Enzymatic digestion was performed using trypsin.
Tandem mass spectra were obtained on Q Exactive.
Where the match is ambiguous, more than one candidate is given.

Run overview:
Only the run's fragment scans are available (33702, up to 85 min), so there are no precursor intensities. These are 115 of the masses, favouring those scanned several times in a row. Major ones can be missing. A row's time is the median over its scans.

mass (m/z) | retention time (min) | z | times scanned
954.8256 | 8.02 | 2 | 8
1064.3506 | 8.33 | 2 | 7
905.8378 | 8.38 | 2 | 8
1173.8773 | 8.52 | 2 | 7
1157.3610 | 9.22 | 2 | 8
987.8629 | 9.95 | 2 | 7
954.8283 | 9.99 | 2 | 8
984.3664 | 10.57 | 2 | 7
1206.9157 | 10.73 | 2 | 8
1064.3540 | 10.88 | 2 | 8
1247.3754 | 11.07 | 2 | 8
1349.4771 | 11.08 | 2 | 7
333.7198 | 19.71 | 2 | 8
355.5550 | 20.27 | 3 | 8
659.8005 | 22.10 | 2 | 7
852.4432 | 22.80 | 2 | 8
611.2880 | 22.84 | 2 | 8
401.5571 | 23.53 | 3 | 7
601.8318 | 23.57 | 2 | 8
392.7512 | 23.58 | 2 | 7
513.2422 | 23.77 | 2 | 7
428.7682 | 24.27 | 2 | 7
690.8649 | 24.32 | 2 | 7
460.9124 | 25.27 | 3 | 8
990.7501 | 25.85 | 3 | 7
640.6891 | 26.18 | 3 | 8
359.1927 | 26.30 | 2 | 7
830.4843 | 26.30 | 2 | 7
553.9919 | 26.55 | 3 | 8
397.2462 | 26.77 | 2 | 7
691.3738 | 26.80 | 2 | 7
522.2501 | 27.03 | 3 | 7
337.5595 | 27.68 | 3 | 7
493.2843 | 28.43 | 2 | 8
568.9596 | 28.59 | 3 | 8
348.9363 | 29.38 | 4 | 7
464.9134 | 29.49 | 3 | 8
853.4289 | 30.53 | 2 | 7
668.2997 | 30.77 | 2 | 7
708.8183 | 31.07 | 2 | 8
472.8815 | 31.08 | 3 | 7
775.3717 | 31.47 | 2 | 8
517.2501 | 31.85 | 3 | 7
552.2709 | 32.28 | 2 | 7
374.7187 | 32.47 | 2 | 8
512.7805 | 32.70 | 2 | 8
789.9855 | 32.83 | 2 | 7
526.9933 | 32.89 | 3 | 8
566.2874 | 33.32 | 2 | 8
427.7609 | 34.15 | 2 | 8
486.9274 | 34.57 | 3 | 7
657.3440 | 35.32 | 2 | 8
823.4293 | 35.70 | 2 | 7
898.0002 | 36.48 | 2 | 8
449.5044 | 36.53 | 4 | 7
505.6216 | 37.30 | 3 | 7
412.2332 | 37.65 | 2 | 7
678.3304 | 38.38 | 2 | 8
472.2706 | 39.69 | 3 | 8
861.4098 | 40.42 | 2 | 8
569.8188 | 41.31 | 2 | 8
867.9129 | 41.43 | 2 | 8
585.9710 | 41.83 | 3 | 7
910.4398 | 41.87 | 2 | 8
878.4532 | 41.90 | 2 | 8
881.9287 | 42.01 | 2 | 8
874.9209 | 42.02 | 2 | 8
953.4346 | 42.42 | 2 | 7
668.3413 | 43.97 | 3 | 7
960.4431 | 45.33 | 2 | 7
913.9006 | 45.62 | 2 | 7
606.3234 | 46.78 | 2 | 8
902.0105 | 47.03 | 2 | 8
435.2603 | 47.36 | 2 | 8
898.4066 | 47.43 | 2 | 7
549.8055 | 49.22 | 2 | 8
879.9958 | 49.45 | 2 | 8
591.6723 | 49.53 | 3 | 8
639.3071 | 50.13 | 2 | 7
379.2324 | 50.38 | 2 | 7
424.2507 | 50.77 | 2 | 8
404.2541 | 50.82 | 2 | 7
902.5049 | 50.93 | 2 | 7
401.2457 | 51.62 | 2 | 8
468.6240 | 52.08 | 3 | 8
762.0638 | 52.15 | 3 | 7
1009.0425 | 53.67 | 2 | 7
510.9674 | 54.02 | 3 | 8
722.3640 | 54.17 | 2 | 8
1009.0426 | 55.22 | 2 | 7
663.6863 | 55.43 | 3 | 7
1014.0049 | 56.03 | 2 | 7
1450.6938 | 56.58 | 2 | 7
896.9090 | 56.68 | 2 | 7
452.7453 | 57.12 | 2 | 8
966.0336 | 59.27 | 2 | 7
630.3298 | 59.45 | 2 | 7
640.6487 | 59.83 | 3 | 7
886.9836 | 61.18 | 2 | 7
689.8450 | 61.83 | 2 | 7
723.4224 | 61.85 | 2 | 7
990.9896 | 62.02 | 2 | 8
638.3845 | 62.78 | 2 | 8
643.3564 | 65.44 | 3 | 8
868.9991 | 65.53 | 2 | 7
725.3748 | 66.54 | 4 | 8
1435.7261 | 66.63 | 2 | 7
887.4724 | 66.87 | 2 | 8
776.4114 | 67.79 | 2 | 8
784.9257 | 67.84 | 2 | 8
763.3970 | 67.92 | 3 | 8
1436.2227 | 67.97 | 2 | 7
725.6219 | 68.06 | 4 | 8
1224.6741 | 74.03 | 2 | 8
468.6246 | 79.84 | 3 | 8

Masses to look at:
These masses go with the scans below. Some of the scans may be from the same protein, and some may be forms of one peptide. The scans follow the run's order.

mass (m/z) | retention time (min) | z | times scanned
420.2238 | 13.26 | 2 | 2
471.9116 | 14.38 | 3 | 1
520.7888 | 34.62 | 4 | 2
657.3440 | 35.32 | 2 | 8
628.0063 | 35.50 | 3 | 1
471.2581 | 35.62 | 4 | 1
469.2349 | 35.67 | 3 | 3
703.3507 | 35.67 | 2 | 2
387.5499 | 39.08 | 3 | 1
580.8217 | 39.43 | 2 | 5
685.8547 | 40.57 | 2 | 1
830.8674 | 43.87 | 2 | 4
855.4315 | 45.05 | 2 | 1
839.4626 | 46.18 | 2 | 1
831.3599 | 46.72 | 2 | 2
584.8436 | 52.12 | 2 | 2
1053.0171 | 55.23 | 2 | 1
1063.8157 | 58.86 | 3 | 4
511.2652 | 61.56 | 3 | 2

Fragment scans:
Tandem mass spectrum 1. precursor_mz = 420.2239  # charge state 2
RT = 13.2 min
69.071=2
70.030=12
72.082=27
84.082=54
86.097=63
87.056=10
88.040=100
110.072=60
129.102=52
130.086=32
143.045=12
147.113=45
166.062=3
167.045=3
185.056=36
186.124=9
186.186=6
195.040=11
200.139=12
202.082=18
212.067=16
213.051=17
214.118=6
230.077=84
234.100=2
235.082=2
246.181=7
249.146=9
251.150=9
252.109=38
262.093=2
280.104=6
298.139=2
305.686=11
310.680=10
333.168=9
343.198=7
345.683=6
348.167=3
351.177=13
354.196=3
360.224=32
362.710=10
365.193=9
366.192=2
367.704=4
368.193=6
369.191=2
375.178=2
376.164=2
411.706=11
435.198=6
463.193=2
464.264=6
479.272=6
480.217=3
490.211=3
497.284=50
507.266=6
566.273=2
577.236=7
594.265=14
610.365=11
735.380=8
Call: DNIHNVK, 0.99
Labelled peaks: 147.113 [y1 +K]; 246.181 [y2 +V]; 360.224 [y3 +N]; 497.284 [y4 +H]; 249.146 [y4 2+]; 610.365 [y5 +I]; 305.686 [y5 2+]; 362.710 [y6 2+ +N]; 230.077 [b2 +DN]; 480.217 [b4 +IH]; 594.265 [b5 +N]; 129.102 [y1-H2O]; 130.086 [y1-NH3]; 343.198 [y3-NH3]; 479.272 [y4-H2O]; 354.196 [y6-NH3 2+]; 212.067 [b2-H2O]; 213.051 [b2-NH3]; 463.193 [b4-NH3]; 577.236 [b5-NH3]; 88.040 [a1]; 202.082 [a2]; 566.273 [a5]; 411.706 [parent-NH3 2+]; 186.124 [internal NV-CO]; 214.118 [internal NV]; 251.150 [internal IH]; 252.109 [internal HN]; 351.177 [internal HNV]; 365.193 [internal NIH]; 464.264 [internal IHNV]; 72.082 [imm V]; 84.082 [imm K-NH3]; 86.097 [imm L/I]; 87.056 [imm N]; 110.072 [imm H]

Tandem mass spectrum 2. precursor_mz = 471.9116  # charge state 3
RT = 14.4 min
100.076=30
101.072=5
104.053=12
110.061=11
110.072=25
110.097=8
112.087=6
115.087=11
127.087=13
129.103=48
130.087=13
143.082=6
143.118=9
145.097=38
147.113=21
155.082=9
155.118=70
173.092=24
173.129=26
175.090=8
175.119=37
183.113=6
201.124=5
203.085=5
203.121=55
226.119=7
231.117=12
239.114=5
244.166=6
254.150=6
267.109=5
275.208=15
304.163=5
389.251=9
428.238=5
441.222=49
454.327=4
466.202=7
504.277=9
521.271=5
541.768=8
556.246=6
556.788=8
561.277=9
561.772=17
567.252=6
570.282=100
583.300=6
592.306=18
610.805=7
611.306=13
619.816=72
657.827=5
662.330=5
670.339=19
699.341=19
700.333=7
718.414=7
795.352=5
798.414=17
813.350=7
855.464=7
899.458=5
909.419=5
Call: ATVGLRQEDHER with an M+3 precursor, 0.99
Labelled peaks: 175.119 [y1 +R]; 304.163 [y2 +E]; 441.222 [y3 +H]; 556.246 [y4 +D]; 813.350 [y6 +QE]; 541.768 [y8 2+ +LR]; 570.282 [y9 2+ +G]; 619.816 [y10 2+ +V]; 670.339 [y11 2+ +T]; 173.092 [b2 +AT]; 855.464 [b8]; 428.238 [b8 2+]; 561.277 [y9-H2O 2+]; 561.772 [y9-NH3 2+]; 610.805 [y10-H2O 2+]; 611.306 [y10-NH3 2+]; 155.082 [b2-H2O]; 254.150 [b3-H2O]; 145.097 [a2]; 244.166 [a3]; 173.129 [internal TV-CO]; 183.113 [internal TV-H2O]; 201.124 [internal TV]; 239.114 [internal HE-CO]; 267.109 [internal HE]; 101.072 [imm Q]; 110.072 [imm H]; 112.087 [imm R-NH3]

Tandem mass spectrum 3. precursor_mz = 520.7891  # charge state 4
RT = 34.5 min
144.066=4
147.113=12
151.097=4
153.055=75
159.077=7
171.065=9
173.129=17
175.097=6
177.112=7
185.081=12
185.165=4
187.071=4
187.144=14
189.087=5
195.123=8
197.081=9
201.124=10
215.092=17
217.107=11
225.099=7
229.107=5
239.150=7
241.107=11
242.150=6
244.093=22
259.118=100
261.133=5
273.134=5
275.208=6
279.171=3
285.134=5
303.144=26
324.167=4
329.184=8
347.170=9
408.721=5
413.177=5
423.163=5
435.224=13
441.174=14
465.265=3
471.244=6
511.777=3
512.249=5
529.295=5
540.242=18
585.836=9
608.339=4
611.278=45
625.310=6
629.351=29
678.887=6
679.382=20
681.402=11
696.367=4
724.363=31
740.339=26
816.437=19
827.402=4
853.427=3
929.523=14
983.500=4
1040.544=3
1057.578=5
Call: DTSHVALVSLQLHAEGFKK, 0.99
Labelled peaks: 147.113 [y1 +K]; 275.208 [y2 +K]; 608.339 [y5 +EGF]; 679.382 [y6 +A]; 816.437 [y7 +H]; 408.721 [y7 2+]; 929.523 [y8 +L]; 465.265 [y8 2+]; 1057.578 [y9 +Q]; 529.295 [y9 2+]; 585.836 [y10 2+ +L]; 629.351 [y11 2+ +S]; 678.887 [y12 2+ +V]; 441.174 [b4]; 540.242 [b5 +V]; 611.278 [b6 +A]; 724.363 [b7 +L]; 1040.544 [y9-NH3]; 423.163 [b4-H2O]; 189.087 [a2]; 413.177 [a4]; 512.249 [a5]; 696.367 [a7]; 324.167 [internal SHV]; 329.184 [internal SLQ]

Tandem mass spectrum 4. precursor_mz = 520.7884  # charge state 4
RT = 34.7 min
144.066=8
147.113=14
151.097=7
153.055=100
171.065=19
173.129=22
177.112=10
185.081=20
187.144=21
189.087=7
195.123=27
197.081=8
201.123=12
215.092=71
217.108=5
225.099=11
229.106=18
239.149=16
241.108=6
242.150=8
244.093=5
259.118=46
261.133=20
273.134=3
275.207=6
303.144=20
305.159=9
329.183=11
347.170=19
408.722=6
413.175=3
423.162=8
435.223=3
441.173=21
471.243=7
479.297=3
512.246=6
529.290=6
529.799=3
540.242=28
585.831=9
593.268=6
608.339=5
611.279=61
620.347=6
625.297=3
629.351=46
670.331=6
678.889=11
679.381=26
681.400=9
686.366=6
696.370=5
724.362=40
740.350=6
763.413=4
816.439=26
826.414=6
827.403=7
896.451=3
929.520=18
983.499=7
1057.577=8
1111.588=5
The same precursor as scan 3 and at about the same time. The peaks in common include that scan's y7, y7 2+, y8, y9, y9 2+, y10 2+, y11 2+ and y12 2+.
Call: DTSHVALVSLQLHAEGFKK, 0.99
Labelled peaks: 147.113 [y1 +K]; 275.207 [y2 +K]; 479.297 [y4 +GF]; 608.339 [y5 +E]; 679.381 [y6 +A]; 816.439 [y7 +H]; 408.722 [y7 2+]; 929.520 [y8 +L]; 1057.577 [y9 +Q]; 529.290 [y9 2+]; 585.831 [y10 2+ +L]; 629.351 [y11 2+ +S]; 678.889 [y12 2+ +V]; 441.173 [b4]; 540.242 [b5 +V]; 611.279 [b6 +A]; 724.362 [b7 +L]; 620.347 [y11-H2O 2+]; 423.162 [b4-H2O]; 593.268 [b6-H2O]; 189.087 [a2]; 413.175 [a4]; 512.246 [a5]; 696.370 [a7]; 329.183 [internal SLQ]

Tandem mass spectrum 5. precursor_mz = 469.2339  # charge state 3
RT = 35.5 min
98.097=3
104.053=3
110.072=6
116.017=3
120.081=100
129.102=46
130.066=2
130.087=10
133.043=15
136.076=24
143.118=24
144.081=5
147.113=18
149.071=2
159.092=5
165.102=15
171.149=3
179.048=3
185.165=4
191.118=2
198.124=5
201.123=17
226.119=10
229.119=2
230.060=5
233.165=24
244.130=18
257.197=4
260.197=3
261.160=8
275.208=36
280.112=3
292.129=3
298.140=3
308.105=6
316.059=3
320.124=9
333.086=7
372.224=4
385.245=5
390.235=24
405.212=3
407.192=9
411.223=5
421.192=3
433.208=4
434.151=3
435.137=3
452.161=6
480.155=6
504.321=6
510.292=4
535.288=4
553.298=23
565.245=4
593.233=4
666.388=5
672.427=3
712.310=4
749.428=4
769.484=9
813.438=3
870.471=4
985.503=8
Call: IFC[Carbamidomethyl]N[Deamidated]GFIYDKK, 0.99
Labelled peaks: 147.113 [y1 +K]; 275.208 [y2 +K]; 390.235 [y3 +D]; 553.298 [y4 +Y]; 666.388 [y5 +I]; 870.471 [y7 +GF]; 985.503 [y8 +N[Deamidated]]; 261.160 [b2 +IF]; 421.192 [b3 +C[Carbamidomethyl]]; 593.233 [b5 +N[Deamidated]G]; 129.102 [y1-H2O]; 130.087 [y1-NH3]; 257.197 [y2-H2O]; 372.224 [y3-H2O]; 535.288 [y4-H2O]; 233.165 [a2]; 565.245 [a5]; 244.130 [internal DK]; 280.112 [internal FC[Carbamidomethyl]-CO]; 308.105 [internal FC[Carbamidomethyl]]; 320.124 [internal N[Deamidated]GF]; 333.086 [internal C[Carbamidomethyl]N[Deamidated]G]; 407.192 [internal YDK]; 433.208 [internal N[Deamidated]GFI]; 480.155 [internal FC[Carbamidomethyl]N[Deamidated]G]; 120.081 [imm F]; 133.043 [imm C(cam)]; 136.076 [imm Y]

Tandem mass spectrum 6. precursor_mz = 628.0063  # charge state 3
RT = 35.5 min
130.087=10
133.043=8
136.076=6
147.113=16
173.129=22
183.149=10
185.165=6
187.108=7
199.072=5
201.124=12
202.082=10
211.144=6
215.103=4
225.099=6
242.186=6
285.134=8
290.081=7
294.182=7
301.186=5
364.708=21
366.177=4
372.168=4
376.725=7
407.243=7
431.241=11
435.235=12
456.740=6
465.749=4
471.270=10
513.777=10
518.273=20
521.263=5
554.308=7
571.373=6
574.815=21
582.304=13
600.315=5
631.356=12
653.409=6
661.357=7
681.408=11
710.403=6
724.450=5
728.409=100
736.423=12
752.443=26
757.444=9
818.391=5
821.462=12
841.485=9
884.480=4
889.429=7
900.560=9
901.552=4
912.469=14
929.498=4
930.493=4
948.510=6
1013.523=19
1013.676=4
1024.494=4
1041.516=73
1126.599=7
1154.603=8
Call: SNLRPIAC[Carbamidomethyl]EIPLSHFK, 0.99
Labelled peaks: 147.113 [y1 +K]; 294.182 [y2 +F]; 431.241 [y3 +H]; 518.273 [y4 +S]; 631.356 [y5 +L]; 728.409 [y6 +P]; 364.708 [y6 2+]; 202.082 [b2 +SN]; 471.270 [b4 +LR]; 681.408 [b6 +PI]; 752.443 [b7 +A]; 376.725 [b7 2+]; 912.469 [b8 +C[Carbamidomethyl]]; 456.740 [b8 2+]; 1041.516 [b9 +E]; 521.263 [b9 2+]; 1154.603 [b10 +I]; 130.087 [y1-NH3]; 710.403 [y6-H2O]; 1024.494 [b9-NH3]; 653.409 [a6]; 724.450 [a7]; 884.480 [a8]; 1013.523 [a9]; 1126.599 [a10]; 173.129 [internal LS-CO]; 183.149 [internal PI-CO]; 201.124 [internal LS]; 211.144 [internal PI]; 225.099 [internal SH]; 285.134 [internal HF]; 290.081 [internal C[Carbamidomethyl]E]; 372.168 [internal SHF]; 435.235 [internal PLSH]; 582.304 [internal PLSHF]; 133.043 [imm C(cam)]

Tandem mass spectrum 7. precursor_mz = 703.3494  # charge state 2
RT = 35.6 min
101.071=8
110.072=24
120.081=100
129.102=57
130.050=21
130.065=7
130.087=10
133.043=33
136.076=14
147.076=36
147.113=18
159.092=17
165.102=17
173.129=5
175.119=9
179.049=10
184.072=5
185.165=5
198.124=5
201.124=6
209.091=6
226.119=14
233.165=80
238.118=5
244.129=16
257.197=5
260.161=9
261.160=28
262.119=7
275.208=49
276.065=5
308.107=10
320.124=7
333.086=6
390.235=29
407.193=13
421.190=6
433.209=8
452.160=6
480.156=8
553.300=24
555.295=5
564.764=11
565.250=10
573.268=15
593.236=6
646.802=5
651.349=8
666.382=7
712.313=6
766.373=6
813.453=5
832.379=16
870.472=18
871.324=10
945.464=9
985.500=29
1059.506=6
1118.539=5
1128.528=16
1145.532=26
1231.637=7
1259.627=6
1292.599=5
The same neutral mass as scan 5, at another charge and at about the same time. Shared peaks include that scan's b5, y1, y2, y3, y4, y5, y7 and y8.
Call: IFC[Carbamidomethyl]N[Deamidated]GFIYDKK, 0.99
Labelled peaks: 147.113 [y1 +K]; 275.208 [y2 +K]; 390.235 [y3 +D]; 553.300 [y4 +Y]; 666.382 [y5 +I]; 813.453 [y6 +F]; 870.472 [y7 +G]; 985.500 [y8 +N[Deamidated]]; 1145.532 [y9 +C[Carbamidomethyl]]; 573.268 [y9 2+]; 1292.599 [y10 +F]; 646.802 [y10 2+]; 261.160 [b2 +IF]; 421.190 [b3 +C[Carbamidomethyl]]; 593.236 [b5 +N[Deamidated]G]; 129.102 [y1-H2O]; 130.087 [y1-NH3]; 257.197 [y2-H2O]; 233.165 [a2]; 244.129 [internal DK]; 276.065 [internal C[Carbamidomethyl]N[Deamidated]]; 308.107 [internal FC[Carbamidomethyl]]; 320.124 [internal N[Deamidated]GF]; 333.086 [internal C[Carbamidomethyl]N[Deamidated]G]; 407.193 [internal YDK]; 433.209 [internal N[Deamidated]GFI]; 480.156 [internal FC[Carbamidomethyl]N[Deamidated]G]; 120.081 [imm F]; 133.043 [imm C(cam)]; 136.076 [imm Y]

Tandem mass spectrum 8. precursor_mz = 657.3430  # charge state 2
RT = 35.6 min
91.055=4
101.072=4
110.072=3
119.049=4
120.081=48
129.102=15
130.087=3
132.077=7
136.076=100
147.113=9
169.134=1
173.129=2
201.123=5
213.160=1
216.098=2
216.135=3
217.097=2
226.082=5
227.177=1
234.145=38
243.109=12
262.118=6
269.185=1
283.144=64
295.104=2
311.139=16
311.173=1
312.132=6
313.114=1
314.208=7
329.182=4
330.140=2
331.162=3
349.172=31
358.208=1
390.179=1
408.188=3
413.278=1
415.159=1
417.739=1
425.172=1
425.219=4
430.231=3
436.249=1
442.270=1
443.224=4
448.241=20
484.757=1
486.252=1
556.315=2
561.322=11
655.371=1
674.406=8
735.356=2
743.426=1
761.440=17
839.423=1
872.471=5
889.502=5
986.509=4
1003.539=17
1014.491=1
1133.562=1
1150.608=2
Call: YFNQSLIVDSK, 0.99
Labelled peaks: 147.113 [y1 +K]; 234.145 [y2 +S]; 349.172 [y3 +D]; 448.241 [y4 +V]; 561.322 [y5 +I]; 674.406 [y6 +L]; 761.440 [y7 +S]; 889.502 [y8 +Q]; 1003.539 [y9 +N]; 1150.608 [y10 +F]; 311.139 [b2 +YF]; 129.102 [y1-H2O]; 130.087 [y1-NH3]; 216.135 [y2-H2O]; 331.162 [y3-H2O]; 430.231 [y4-H2O]; 743.426 [y7-H2O]; 872.471 [y8-NH3]; 436.249 [y8-H2O 2+]; 986.509 [y9-NH3]; 283.144 [a2]; 173.129 [internal SL-CO]; 201.123 [internal SL]; 213.160 [internal IV]; 216.098 [internal QS]; 227.177 [internal LI]; 243.109 [internal NQ]; 262.118 [internal FN]; 311.173 [internal QSL-H2O]; 312.132 [internal NQS-H2O]; 314.208 [internal SLI]; 329.182 [internal QSL]; 330.140 [internal NQS]; 390.179 [internal FNQ]; 413.278 [internal SLIV]; 443.224 [internal NQSL]; 101.072 [imm Q]; 120.081 [imm F]; 136.076 [imm Y]

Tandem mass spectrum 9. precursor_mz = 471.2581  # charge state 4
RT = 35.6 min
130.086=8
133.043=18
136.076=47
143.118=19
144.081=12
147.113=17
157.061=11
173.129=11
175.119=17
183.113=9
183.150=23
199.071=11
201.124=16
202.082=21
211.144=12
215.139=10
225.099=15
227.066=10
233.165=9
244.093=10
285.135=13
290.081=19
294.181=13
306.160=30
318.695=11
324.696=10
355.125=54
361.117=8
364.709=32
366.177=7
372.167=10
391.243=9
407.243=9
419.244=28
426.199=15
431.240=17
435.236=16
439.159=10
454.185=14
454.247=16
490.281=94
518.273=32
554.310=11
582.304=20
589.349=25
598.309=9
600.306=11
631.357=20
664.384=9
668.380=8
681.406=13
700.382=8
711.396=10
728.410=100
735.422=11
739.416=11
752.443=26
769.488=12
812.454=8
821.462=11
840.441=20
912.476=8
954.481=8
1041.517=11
Same neutral mass as scan 6, at another charge and at about the same time. The peaks in common include scan 6's b9, y1, y2, y3, y4, y5, y6 and y6 2+.
Call: SNLRPIAC[Carbamidomethyl]EIPLSHFK, 0.99
Labelled peaks: 147.113 [y1 +K]; 294.181 [y2 +F]; 431.240 [y3 +H]; 518.273 [y4 +S]; 631.357 [y5 +L]; 728.410 [y6 +P]; 364.709 [y6 2+]; 202.082 [b2 +SN]; 681.406 [b6]; 752.443 [b7 +A]; 912.476 [b8 +C[Carbamidomethyl]]; 1041.517 [b9 +E]; 130.086 [y1-NH3]; 664.384 [b6-NH3]; 735.422 [b7-NH3]; 361.117 [internal AC[Carbamidomethyl]E]; 372.167 [internal SHF]; 435.236 [internal PLSH]; 582.304 [internal PLSHF]; 133.043 [imm C(cam)]

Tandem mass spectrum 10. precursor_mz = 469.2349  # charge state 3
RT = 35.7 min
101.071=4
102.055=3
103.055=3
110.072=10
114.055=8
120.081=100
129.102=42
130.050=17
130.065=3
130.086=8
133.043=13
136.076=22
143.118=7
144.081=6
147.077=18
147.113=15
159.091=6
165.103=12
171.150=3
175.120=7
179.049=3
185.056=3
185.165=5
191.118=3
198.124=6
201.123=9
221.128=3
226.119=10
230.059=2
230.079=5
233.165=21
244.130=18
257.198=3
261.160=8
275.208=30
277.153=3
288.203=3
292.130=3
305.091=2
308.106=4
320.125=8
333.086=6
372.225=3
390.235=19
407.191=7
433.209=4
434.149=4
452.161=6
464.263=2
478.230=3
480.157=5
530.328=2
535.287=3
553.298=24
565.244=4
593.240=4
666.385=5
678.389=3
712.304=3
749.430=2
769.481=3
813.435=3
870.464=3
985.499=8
Same neutral mass as scan 7, at another charge and at about the same time. Recurring here: that scan's b5, y1, y2, y3, y4, y5, y7 and y8.
Call: IFC[Carbamidomethyl]N[Deamidated]GFIYDKK, 0.98
Labelled peaks: 147.113 [y1 +K]; 275.208 [y2 +K]; 390.235 [y3 +D]; 553.298 [y4 +Y]; 277.153 [y4 2+]; 666.385 [y5 +I]; 870.464 [y7 +GF]; 985.499 [y8 +N[Deamidated]]; 261.160 [b2 +IF]; 593.240 [b5 +C[Carbamidomethyl]N[Deamidated]G]; 129.102 [y1-H2O]; 130.086 [y1-NH3]; 257.198 [y2-H2O]; 372.225 [y3-H2O]; 535.287 [y4-H2O]; 233.165 [a2]; 565.244 [a5]; 244.130 [internal DK]; 308.106 [internal FC[Carbamidomethyl]]; 320.125 [internal N[Deamidated]GF]; 333.086 [internal C[Carbamidomethyl]N[Deamidated]G]; 407.191 [internal YDK]; 433.209 [internal N[Deamidated]GFI]; 480.157 [internal FC[Carbamidomethyl]N[Deamidated]G]; 120.081 [imm F]; 133.043 [imm C(cam)]; 136.076 [imm Y]

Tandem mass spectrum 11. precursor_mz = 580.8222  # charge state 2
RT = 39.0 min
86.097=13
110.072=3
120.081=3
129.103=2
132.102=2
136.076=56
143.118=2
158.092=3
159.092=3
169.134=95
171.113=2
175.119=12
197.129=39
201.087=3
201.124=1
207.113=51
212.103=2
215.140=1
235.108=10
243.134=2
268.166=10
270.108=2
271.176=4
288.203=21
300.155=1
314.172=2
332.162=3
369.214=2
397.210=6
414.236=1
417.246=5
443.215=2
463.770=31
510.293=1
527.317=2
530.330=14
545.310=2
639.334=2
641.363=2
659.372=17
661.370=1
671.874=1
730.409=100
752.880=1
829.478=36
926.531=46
Call: AYPVAELELR, 0.99
Labelled peaks: 175.119 [y1 +R]; 288.203 [y2 +L]; 417.246 [y3 +E]; 530.330 [y4 +L]; 659.372 [y5 +E]; 730.409 [y6 +A]; 829.478 [y7 +V]; 926.531 [y8 +P]; 463.770 [y8 2+]; 235.108 [b2 +AY]; 332.162 [b3 +P]; 158.092 [y1-NH3]; 271.176 [y2-NH3]; 641.363 [y5-H2O]; 207.113 [a2]; 143.118 [internal VA-CO]; 169.134 [internal PV-CO]; 171.113 [internal VA]; 197.129 [internal PV]; 201.087 [internal AE]; 215.140 [internal EL-CO]; 243.134 [internal EL]; 268.166 [internal PVA]; 300.155 [internal VAE]; 314.172 [internal AEL]; 397.210 [internal PVAE]; 443.215 [internal AELE]; 510.293 [internal PVAEL]; 639.334 [internal PVAELE]; 86.097 [imm L/I]; 136.076 [imm Y]

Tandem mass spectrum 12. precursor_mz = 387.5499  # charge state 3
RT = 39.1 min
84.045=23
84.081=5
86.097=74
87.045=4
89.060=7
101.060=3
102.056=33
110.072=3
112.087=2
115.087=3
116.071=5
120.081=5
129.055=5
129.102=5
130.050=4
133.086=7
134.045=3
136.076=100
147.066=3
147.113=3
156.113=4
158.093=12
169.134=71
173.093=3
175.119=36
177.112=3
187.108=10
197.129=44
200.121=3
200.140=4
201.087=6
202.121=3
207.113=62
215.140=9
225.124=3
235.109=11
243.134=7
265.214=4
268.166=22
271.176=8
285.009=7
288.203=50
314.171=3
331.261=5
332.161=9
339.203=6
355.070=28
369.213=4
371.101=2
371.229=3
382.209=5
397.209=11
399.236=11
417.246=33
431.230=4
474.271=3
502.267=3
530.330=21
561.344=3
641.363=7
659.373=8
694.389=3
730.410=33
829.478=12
Same neutral mass as scan 11, at another charge and at about the same time. Recurring here: that scan's b3, y1, y2, y3, y4, y5, y6 and y7.
Call: AYPVAELELR, 0.99
Labelled peaks: 175.119 [y1 +R]; 288.203 [y2 +L]; 417.246 [y3 +E]; 530.330 [y4 +L]; 659.373 [y5 +E]; 730.410 [y6 +A]; 829.478 [y7 +V]; 235.109 [b2 +AY]; 332.161 [b3 +P]; 431.230 [b4 +V]; 502.267 [b5 +A]; 158.093 [y1-NH3]; 271.176 [y2-NH3]; 399.236 [y3-H2O]; 200.121 [y3-H2O 2+]; 641.363 [y5-H2O]; 207.113 [a2]; 474.271 [a5]; 169.134 [internal PV-CO]; 173.093 [internal AE-CO]; 197.129 [internal PV]; 201.087 [internal AE]; 215.140 [internal EL-CO]; 225.124 [internal EL-H2O]; 243.134 [internal EL]; 268.166 [internal PVA]; 314.171 [internal AEL]; 397.209 [internal PVAE]; 84.045 [imm E-H2O]; 86.097 [imm L/I]; 102.056 [imm E]; 112.087 [imm R-NH3]; 136.076 [imm Y]

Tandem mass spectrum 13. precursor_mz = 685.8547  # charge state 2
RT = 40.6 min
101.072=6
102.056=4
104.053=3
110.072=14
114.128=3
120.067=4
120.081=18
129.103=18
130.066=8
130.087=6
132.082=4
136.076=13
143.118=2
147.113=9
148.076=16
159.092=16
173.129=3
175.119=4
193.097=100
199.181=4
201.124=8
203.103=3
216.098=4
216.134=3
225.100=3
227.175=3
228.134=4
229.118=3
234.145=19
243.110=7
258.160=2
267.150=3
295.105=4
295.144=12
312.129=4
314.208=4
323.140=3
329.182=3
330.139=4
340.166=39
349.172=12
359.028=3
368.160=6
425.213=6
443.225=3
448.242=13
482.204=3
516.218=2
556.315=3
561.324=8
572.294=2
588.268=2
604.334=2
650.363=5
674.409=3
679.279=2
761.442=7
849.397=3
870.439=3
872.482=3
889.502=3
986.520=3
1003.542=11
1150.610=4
Compared with scan 8, the neutral mass is about 57.02 Da heavier. Shared peaks include that scan's y3, y4, y5, y6, y7, y8, y9 and y10. Moved by the same mass: scan 8's b2 to 368.160.
Call: [Carbamidomethyl]-YFNQSLIVDSK, 0.90
Labelled peaks: 147.113 [y1 +K]; 234.145 [y2 +S]; 349.172 [y3 +D]; 448.242 [y4 +V]; 561.324 [y5 +I]; 674.409 [y6 +L]; 761.442 [y7 +S]; 889.502 [y8 +Q]; 1003.542 [y9 +N]; 1150.610 [y10 +F]; 368.160 [b2 +[Carbamidomethyl]-YF]; 482.204 [b3 +N]; 129.103 [y1-H2O]; 130.087 [y1-NH3]; 216.134 [y2-H2O]; 986.520 [y9-NH3]; 679.279 [b5-H2O]; 193.097 [a1]; 340.166 [a2]; 173.129 [internal SL-CO]; 199.181 [internal LI-CO]; 201.124 [internal SL]; 216.098 [internal QS]; 227.175 [internal LI]; 243.110 [internal NQ]; 312.129 [internal NQS-H2O]; 314.208 [internal SLI]; 329.182 [internal QSL]; 330.139 [internal NQS]; 443.225 [internal NQSL]; 101.072 [imm Q]; 120.081 [imm F]; 136.076 [imm Y]

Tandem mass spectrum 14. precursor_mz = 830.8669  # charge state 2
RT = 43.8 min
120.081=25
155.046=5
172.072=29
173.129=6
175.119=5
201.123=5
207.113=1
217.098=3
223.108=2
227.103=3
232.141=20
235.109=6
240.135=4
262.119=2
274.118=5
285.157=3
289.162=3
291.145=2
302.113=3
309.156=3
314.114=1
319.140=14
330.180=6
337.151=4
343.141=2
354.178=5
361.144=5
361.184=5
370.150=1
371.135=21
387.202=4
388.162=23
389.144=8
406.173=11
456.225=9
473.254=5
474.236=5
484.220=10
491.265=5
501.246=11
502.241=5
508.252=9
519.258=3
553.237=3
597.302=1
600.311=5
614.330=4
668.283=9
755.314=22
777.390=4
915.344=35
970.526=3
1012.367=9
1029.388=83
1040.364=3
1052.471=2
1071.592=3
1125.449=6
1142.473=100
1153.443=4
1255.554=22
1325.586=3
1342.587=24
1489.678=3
Call: GNFSILNC[Carbamidomethyl]SC[Carbamidomethyl]FEGR, 0.99
Labelled peaks: 175.119 [y1 +R]; 232.141 [y2 +G]; 361.184 [y3 +E]; 508.252 [y4 +F]; 668.283 [y5 +C[Carbamidomethyl]]; 755.314 [y6 +S]; 915.344 [y7 +C[Carbamidomethyl]]; 1029.388 [y8 +N]; 1142.473 [y9 +L]; 1255.554 [y10 +I]; 1342.587 [y11 +S]; 172.072 [b2 +GN]; 319.140 [b3 +F]; 406.173 [b4 +S]; 519.258 [b5 +I]; 1012.367 [y8-NH3]; 1125.449 [y9-NH3]; 155.046 [b2-NH3]; 302.113 [b3-NH3]; 388.162 [b4-H2O]; 389.144 [b4-NH3]; 501.246 [b5-H2O]; 614.330 [b6-H2O]; 291.145 [a3]; 491.265 [a5]; 173.129 [internal SI-CO]; 201.123 [internal SI]; 207.113 [internal FS-CO]; 217.098 [internal FS-H2O]; 235.109 [internal FS]; 262.119 [internal NF]; 120.081 [imm F]

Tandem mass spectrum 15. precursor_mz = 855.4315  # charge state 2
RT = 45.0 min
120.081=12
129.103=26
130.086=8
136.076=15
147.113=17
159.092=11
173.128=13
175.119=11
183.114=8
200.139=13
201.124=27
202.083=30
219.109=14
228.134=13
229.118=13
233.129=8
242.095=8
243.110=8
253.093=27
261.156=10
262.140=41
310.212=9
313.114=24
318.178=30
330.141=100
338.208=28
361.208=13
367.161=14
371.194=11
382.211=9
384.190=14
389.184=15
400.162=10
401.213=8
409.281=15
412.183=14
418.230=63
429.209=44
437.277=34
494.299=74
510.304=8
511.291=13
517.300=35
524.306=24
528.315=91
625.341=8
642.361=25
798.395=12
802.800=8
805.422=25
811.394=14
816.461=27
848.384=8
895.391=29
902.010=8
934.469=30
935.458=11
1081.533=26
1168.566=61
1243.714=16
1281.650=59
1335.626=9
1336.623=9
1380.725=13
Call: SNQVLSFEYNPIGNK, 0.99
Labelled peaks: 147.113 [y1 +K]; 261.156 [y2 +N]; 318.178 [y3 +G]; 528.315 [y5 +PI]; 642.361 [y6 +N]; 805.422 [y7 +Y]; 934.469 [y8 +E]; 1081.533 [y9 +F]; 1168.566 [y10 +S]; 1281.650 [y11 +L]; 1380.725 [y12 +V]; 202.083 [b2 +SN]; 330.141 [b3 +Q]; 429.209 [b4 +V]; 129.103 [y1-H2O]; 130.086 [y1-NH3]; 511.291 [y5-NH3]; 313.114 [b3-NH3]; 412.183 [b4-NH3]; 401.213 [a4]; 173.128 [internal LS-CO]; 183.114 [internal LS-H2O]; 200.139 [internal QV-CO]; 201.124 [internal LS]; 228.134 [internal QV]; 243.110 [internal NQ]; 382.211 [internal NPIG]; 120.081 [imm F]; 136.076 [imm Y]

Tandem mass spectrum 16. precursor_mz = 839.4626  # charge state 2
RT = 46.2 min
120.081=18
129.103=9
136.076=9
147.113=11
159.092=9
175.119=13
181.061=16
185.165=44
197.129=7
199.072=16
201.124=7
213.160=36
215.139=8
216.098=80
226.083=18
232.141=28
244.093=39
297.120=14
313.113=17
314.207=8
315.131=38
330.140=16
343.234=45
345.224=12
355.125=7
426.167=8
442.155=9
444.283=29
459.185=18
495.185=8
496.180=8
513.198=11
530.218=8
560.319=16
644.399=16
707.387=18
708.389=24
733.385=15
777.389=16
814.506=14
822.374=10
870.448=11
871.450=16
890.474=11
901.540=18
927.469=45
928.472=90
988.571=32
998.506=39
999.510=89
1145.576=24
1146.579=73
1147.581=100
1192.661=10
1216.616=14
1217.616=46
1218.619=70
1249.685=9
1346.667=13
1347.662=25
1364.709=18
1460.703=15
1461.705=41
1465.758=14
Call: VLTDGGFSSGITVTPVK, 0.99
Labelled peaks: 147.113 [y1 +K]; 343.234 [y3 +PV]; 444.283 [y4 +T]; 644.399 [y6 +TV]; 814.506 [y8 +GI]; 901.540 [y9 +S]; 988.571 [y10 +S]; 1192.661 [y12 +GF]; 1249.685 [y13 +G]; 1364.709 [y14 +D]; 1465.758 [y15 +T]; 733.385 [y15 2+]; 213.160 [b2 +VL]; 314.207 [b3 +T]; 129.103 [y1-H2O]; 1216.616 [b13-H2O]; 185.165 [a2]; 120.081 [imm F]

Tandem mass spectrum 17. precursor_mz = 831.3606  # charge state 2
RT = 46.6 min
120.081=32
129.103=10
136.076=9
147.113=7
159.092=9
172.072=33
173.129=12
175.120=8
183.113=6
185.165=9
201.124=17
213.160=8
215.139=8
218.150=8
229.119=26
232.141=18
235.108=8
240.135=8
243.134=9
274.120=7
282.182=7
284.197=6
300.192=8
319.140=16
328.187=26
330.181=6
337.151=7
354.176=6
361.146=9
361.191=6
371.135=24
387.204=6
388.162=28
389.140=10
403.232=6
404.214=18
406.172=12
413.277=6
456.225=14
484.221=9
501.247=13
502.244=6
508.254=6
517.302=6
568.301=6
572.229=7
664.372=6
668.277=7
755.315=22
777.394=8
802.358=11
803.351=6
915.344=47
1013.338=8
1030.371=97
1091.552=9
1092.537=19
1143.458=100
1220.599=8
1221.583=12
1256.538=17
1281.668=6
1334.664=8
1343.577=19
Relative to scan 14, the neutral mass is about 0.99 Da heavier. The peaks in common include scan 14's b3, b4, y1, y2, y4, y5, y6 and y7. Shifted by that mass: that scan's y8 to 1030.371, y9 to 1143.458, y10 to 1256.538, y11 to 1343.577.
Call: GNFSILN[Deamidated]C[Carbamidomethyl]SC[Carbamidomethyl]FEGR, 0.99
Labelled peaks: 175.120 [y1 +R]; 232.141 [y2 +G]; 508.254 [y4 +FE]; 668.277 [y5 +C[Carbamidomethyl]]; 755.315 [y6 +S]; 915.344 [y7 +C[Carbamidomethyl]]; 1030.371 [y8 +N[Deamidated]]; 1143.458 [y9 +L]; 572.229 [y9 2+]; 1256.538 [y10 +I]; 1343.577 [y11 +S]; 172.072 [b2 +GN]; 319.140 [b3 +F]; 406.172 [b4 +S]; 1013.338 [y8-NH3]; 388.162 [b4-H2O]; 389.140 [b4-NH3]; 501.247 [b5-H2O]; 173.129 [internal SI-CO]; 183.113 [internal SI-H2O]; 201.124 [internal SI]; 229.119 [internal LN[Deamidated]]; 235.108 [internal FS]; 120.081 [imm F]

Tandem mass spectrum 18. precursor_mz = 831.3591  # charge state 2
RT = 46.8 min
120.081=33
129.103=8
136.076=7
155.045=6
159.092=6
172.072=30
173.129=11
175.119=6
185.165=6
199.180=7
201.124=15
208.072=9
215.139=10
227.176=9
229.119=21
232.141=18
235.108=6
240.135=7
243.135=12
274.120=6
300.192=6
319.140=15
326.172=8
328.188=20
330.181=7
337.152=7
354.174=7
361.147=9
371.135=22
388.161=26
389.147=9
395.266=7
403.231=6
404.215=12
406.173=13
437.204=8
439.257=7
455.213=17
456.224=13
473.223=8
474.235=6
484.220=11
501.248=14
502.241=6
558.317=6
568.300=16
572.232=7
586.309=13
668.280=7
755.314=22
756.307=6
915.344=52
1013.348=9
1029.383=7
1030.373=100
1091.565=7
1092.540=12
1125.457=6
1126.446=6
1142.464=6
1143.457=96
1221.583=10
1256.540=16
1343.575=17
The same precursor as scan 17 and at about the same time. Recurring here: scan 17's y5, y6, y7, y8, y9, y9 2+, y10 and y11.
Call: GNFSILN[Deamidated]C[Carbamidomethyl]SC[Carbamidomethyl]FEGR, 0.99
Labelled peaks: 175.119 [y1 +R]; 232.141 [y2 +G]; 668.280 [y5 +C[Carbamidomethyl]FE]; 755.314 [y6 +S]; 915.344 [y7 +C[Carbamidomethyl]]; 1030.373 [y8 +N[Deamidated]]; 1143.457 [y9 +L]; 572.232 [y9 2+]; 1256.540 [y10 +I]; 1343.575 [y11 +S]; 172.072 [b2 +GN]; 319.140 [b3 +F]; 406.173 [b4 +S]; 1013.348 [y8-NH3]; 155.045 [b2-NH3]; 388.161 [b4-H2O]; 389.147 [b4-NH3]; 501.248 [b5-H2O]; 173.129 [internal SI-CO]; 199.180 [internal IL-CO]; 201.124 [internal SI]; 227.176 [internal IL]; 229.119 [internal LN[Deamidated]]; 235.108 [internal FS]; 120.081 [imm F]

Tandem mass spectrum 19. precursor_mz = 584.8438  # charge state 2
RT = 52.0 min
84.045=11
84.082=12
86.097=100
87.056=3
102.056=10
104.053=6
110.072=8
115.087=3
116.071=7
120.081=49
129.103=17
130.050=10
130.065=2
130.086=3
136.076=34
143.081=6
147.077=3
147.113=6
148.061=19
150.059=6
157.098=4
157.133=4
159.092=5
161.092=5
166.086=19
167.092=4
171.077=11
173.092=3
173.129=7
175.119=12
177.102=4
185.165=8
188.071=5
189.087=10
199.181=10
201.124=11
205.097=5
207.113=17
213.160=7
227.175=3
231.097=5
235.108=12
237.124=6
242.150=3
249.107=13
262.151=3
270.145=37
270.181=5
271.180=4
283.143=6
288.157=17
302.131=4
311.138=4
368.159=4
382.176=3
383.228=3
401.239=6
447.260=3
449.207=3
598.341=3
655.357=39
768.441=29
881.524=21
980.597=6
Call: STVLIGFYLR, 0.99
Labelled peaks: 175.119 [y1 +R]; 598.341 [y4 +FYL]; 655.357 [y5 +G]; 768.441 [y6 +I]; 881.524 [y7 +L]; 980.597 [y8 +V]; 189.087 [b2 +ST]; 288.157 [b3 +V]; 401.239 [b4 +L]; 271.180 [y2-NH3]; 171.077 [b2-H2O]; 270.145 [b3-H2O]; 383.228 [b4-H2O]; 161.092 [a2]; 173.129 [internal TV-CO]; 177.102 [internal GF-CO]; 185.165 [internal VL-CO]; 199.181 [internal LI-CO]; 201.124 [internal TV]; 205.097 [internal GF]; 213.160 [internal VL]; 227.175 [internal LI]; 283.143 [internal FY-CO]; 311.138 [internal FY]; 368.159 [internal GFY]; 86.097 [imm L/I]; 120.081 [imm F]; 136.076 [imm Y]

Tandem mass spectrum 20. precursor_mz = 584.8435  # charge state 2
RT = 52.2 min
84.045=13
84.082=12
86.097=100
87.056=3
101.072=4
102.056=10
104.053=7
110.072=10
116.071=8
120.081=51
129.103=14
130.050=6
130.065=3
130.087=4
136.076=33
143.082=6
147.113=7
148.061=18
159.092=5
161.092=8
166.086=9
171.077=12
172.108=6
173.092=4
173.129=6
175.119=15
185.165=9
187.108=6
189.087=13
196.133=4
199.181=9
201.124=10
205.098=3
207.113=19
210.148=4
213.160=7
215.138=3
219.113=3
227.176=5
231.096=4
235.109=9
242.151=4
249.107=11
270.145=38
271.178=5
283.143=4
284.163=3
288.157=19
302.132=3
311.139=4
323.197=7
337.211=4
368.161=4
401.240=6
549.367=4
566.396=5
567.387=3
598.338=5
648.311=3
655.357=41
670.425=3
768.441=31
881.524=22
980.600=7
The same precursor as scan 19 and at about the same time. The peaks in common include scan 19's b3, b4, y1, y4, y5, y6, y7 and y8.
Call: STVLIGFYLR, 0.99
Labelled peaks: 175.119 [y1 +R]; 598.338 [y4 +FYL]; 655.357 [y5 +G]; 768.441 [y6 +I]; 881.524 [y7 +L]; 980.600 [y8 +V]; 189.087 [b2 +ST]; 288.157 [b3 +V]; 401.240 [b4 +L]; 271.178 [y2-NH3]; 171.077 [b2-H2O]; 270.145 [b3-H2O]; 161.092 [a2]; 173.129 [internal TV-CO]; 185.165 [internal VL-CO]; 199.181 [internal LI-CO]; 201.124 [internal TV]; 205.098 [internal GF]; 213.160 [internal VL]; 227.176 [internal LI]; 283.143 [internal FY-CO]; 311.139 [internal FY]; 368.161 [internal GFY]; 86.097 [imm L/I]; 120.081 [imm F]; 136.076 [imm Y]

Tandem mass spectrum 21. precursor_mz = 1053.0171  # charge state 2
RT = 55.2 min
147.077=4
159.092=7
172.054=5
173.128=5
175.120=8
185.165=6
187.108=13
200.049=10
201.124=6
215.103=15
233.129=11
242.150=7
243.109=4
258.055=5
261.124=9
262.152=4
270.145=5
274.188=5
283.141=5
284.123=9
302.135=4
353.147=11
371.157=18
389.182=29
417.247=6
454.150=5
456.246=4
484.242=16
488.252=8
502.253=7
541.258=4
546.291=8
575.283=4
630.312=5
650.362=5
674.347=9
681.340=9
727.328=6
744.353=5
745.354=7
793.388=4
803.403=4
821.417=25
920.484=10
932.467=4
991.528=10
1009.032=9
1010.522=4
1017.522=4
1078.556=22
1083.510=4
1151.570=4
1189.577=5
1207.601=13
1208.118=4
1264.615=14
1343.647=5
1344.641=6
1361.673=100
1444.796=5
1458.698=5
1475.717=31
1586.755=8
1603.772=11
Call: DVSSLQNPGESAVFQELER, 0.99
Labelled peaks: 175.120 [y1 +R]; 417.247 [y3 +LE]; 546.291 [y4 +E]; 674.347 [y5 +Q]; 821.417 [y6 +F]; 920.484 [y7 +V]; 991.528 [y8 +A]; 1078.556 [y9 +S]; 1207.601 [y10 +E]; 1264.615 [y11 +G]; 1361.673 [y12 +P]; 681.340 [y12 2+]; 1475.717 [y13 +N]; 1603.772 [y14 +Q]; 215.103 [b2 +DV]; 302.135 [b3 +S]; 502.253 [b5 +SL]; 630.312 [b6 +Q]; 744.353 [b7 +N]; 803.403 [y6-H2O]; 1189.577 [y10-H2O]; 1344.641 [y12-NH3]; 1458.698 [y13-NH3]; 1586.755 [y14-NH3]; 793.388 [y14-H2O 2+]; 284.123 [b3-H2O]; 371.157 [b4-H2O]; 484.242 [b5-H2O]; 727.328 [b7-NH3]; 187.108 [a2]; 173.128 [internal SL-CO]; 201.124 [internal SL]; 242.150 [internal LQ]; 243.109 [internal QN]

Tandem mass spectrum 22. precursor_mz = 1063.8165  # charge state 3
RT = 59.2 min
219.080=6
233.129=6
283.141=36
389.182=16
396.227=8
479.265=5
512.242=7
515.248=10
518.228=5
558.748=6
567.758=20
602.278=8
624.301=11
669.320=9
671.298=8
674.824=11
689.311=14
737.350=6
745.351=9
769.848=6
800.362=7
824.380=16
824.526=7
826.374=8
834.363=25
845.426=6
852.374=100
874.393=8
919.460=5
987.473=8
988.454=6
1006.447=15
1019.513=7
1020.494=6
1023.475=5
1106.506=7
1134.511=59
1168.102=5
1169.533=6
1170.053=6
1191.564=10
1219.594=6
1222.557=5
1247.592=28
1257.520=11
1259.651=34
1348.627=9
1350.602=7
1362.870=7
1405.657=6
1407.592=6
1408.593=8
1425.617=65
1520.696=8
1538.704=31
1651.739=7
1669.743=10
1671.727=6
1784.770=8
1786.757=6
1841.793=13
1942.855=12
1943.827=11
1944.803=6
Call: unknown

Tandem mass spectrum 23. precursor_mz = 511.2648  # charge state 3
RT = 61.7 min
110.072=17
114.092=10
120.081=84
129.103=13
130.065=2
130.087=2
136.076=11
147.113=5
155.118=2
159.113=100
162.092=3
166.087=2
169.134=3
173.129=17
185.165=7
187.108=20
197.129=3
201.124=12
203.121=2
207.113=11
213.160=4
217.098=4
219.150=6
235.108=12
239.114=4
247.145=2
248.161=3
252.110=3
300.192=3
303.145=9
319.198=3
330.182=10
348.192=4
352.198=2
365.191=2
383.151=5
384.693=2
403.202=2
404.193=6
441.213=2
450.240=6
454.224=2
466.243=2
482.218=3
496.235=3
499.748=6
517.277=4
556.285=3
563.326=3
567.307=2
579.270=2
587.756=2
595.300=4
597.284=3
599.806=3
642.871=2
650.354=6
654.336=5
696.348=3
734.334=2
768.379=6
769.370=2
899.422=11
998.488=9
Call: SVFSIVMNHLTHF, 0.99
Labelled peaks: 166.087 [y1 +F]; 303.145 [y2 +H]; 404.193 [y3 +T]; 517.277 [y4 +L]; 654.336 [y5 +H]; 768.379 [y6 +N]; 384.693 [y6 2+]; 899.422 [y7 +M]; 998.488 [y8 +V]; 499.748 [y8 2+]; 556.285 [y9 2+ +I]; 599.806 [y10 2+ +S]; 187.108 [b2 +SV]; 403.202 [b4-H2O]; 159.113 [a2]; 173.129 [internal SI-CO]; 185.165 [internal IV-CO]; 201.124 [internal SI]; 207.113 [internal FS-CO]; 213.160 [internal IV]; 217.098 [internal FS-H2O]; 219.150 [internal VF-CO]; 235.108 [internal FS]; 239.114 [internal TH]; 247.145 [internal VF]; 252.110 [internal NH]; 300.192 [internal SIV]; 330.182 [internal FSI-H2O]; 348.192 [internal FSI]; 352.198 [internal HLT]; 365.191 [internal NHL]; 383.151 [internal MNH]; 466.243 [internal NHLT]; 482.218 [internal VMNH]; 496.235 [internal MNHL]; 110.072 [imm H]; 120.081 [imm F]

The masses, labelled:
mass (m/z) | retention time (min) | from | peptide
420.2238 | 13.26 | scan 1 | DNIHNVK
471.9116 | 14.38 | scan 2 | ATVGLRQEDHER with an M+3 precursor
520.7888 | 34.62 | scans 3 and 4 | DTSHVALVSLQLHAEGFKK
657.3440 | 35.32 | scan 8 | YFNQSLIVDSK
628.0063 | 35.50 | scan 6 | SNLRPIAC[Carbamidomethyl]EIPLSHFK
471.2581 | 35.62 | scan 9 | SNLRPIAC[Carbamidomethyl]EIPLSHFK
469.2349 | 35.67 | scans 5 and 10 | IFC[Carbamidomethyl]N[Deamidated]GFIYDKK
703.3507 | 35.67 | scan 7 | IFC[Carbamidomethyl]N[Deamidated]GFIYDKK
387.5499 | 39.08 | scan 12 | AYPVAELELR
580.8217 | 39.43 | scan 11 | AYPVAELELR
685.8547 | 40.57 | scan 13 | [Carbamidomethyl]-YFNQSLIVDSK
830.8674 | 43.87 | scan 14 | GNFSILNC[Carbamidomethyl]SC[Carbamidomethyl]FEGR
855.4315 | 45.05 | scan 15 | SNQVLSFEYNPIGNK
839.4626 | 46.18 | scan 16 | VLTDGGFSSGITVTPVK
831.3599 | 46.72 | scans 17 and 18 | GNFSILN[Deamidated]C[Carbamidomethyl]SC[Carbamidomethyl]FEGR
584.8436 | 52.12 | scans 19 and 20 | STVLIGFYLR
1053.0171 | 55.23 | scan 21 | DVSSLQNPGESAVFQELER
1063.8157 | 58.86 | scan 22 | unknown
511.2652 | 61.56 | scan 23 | SVFSIVMNHLTHF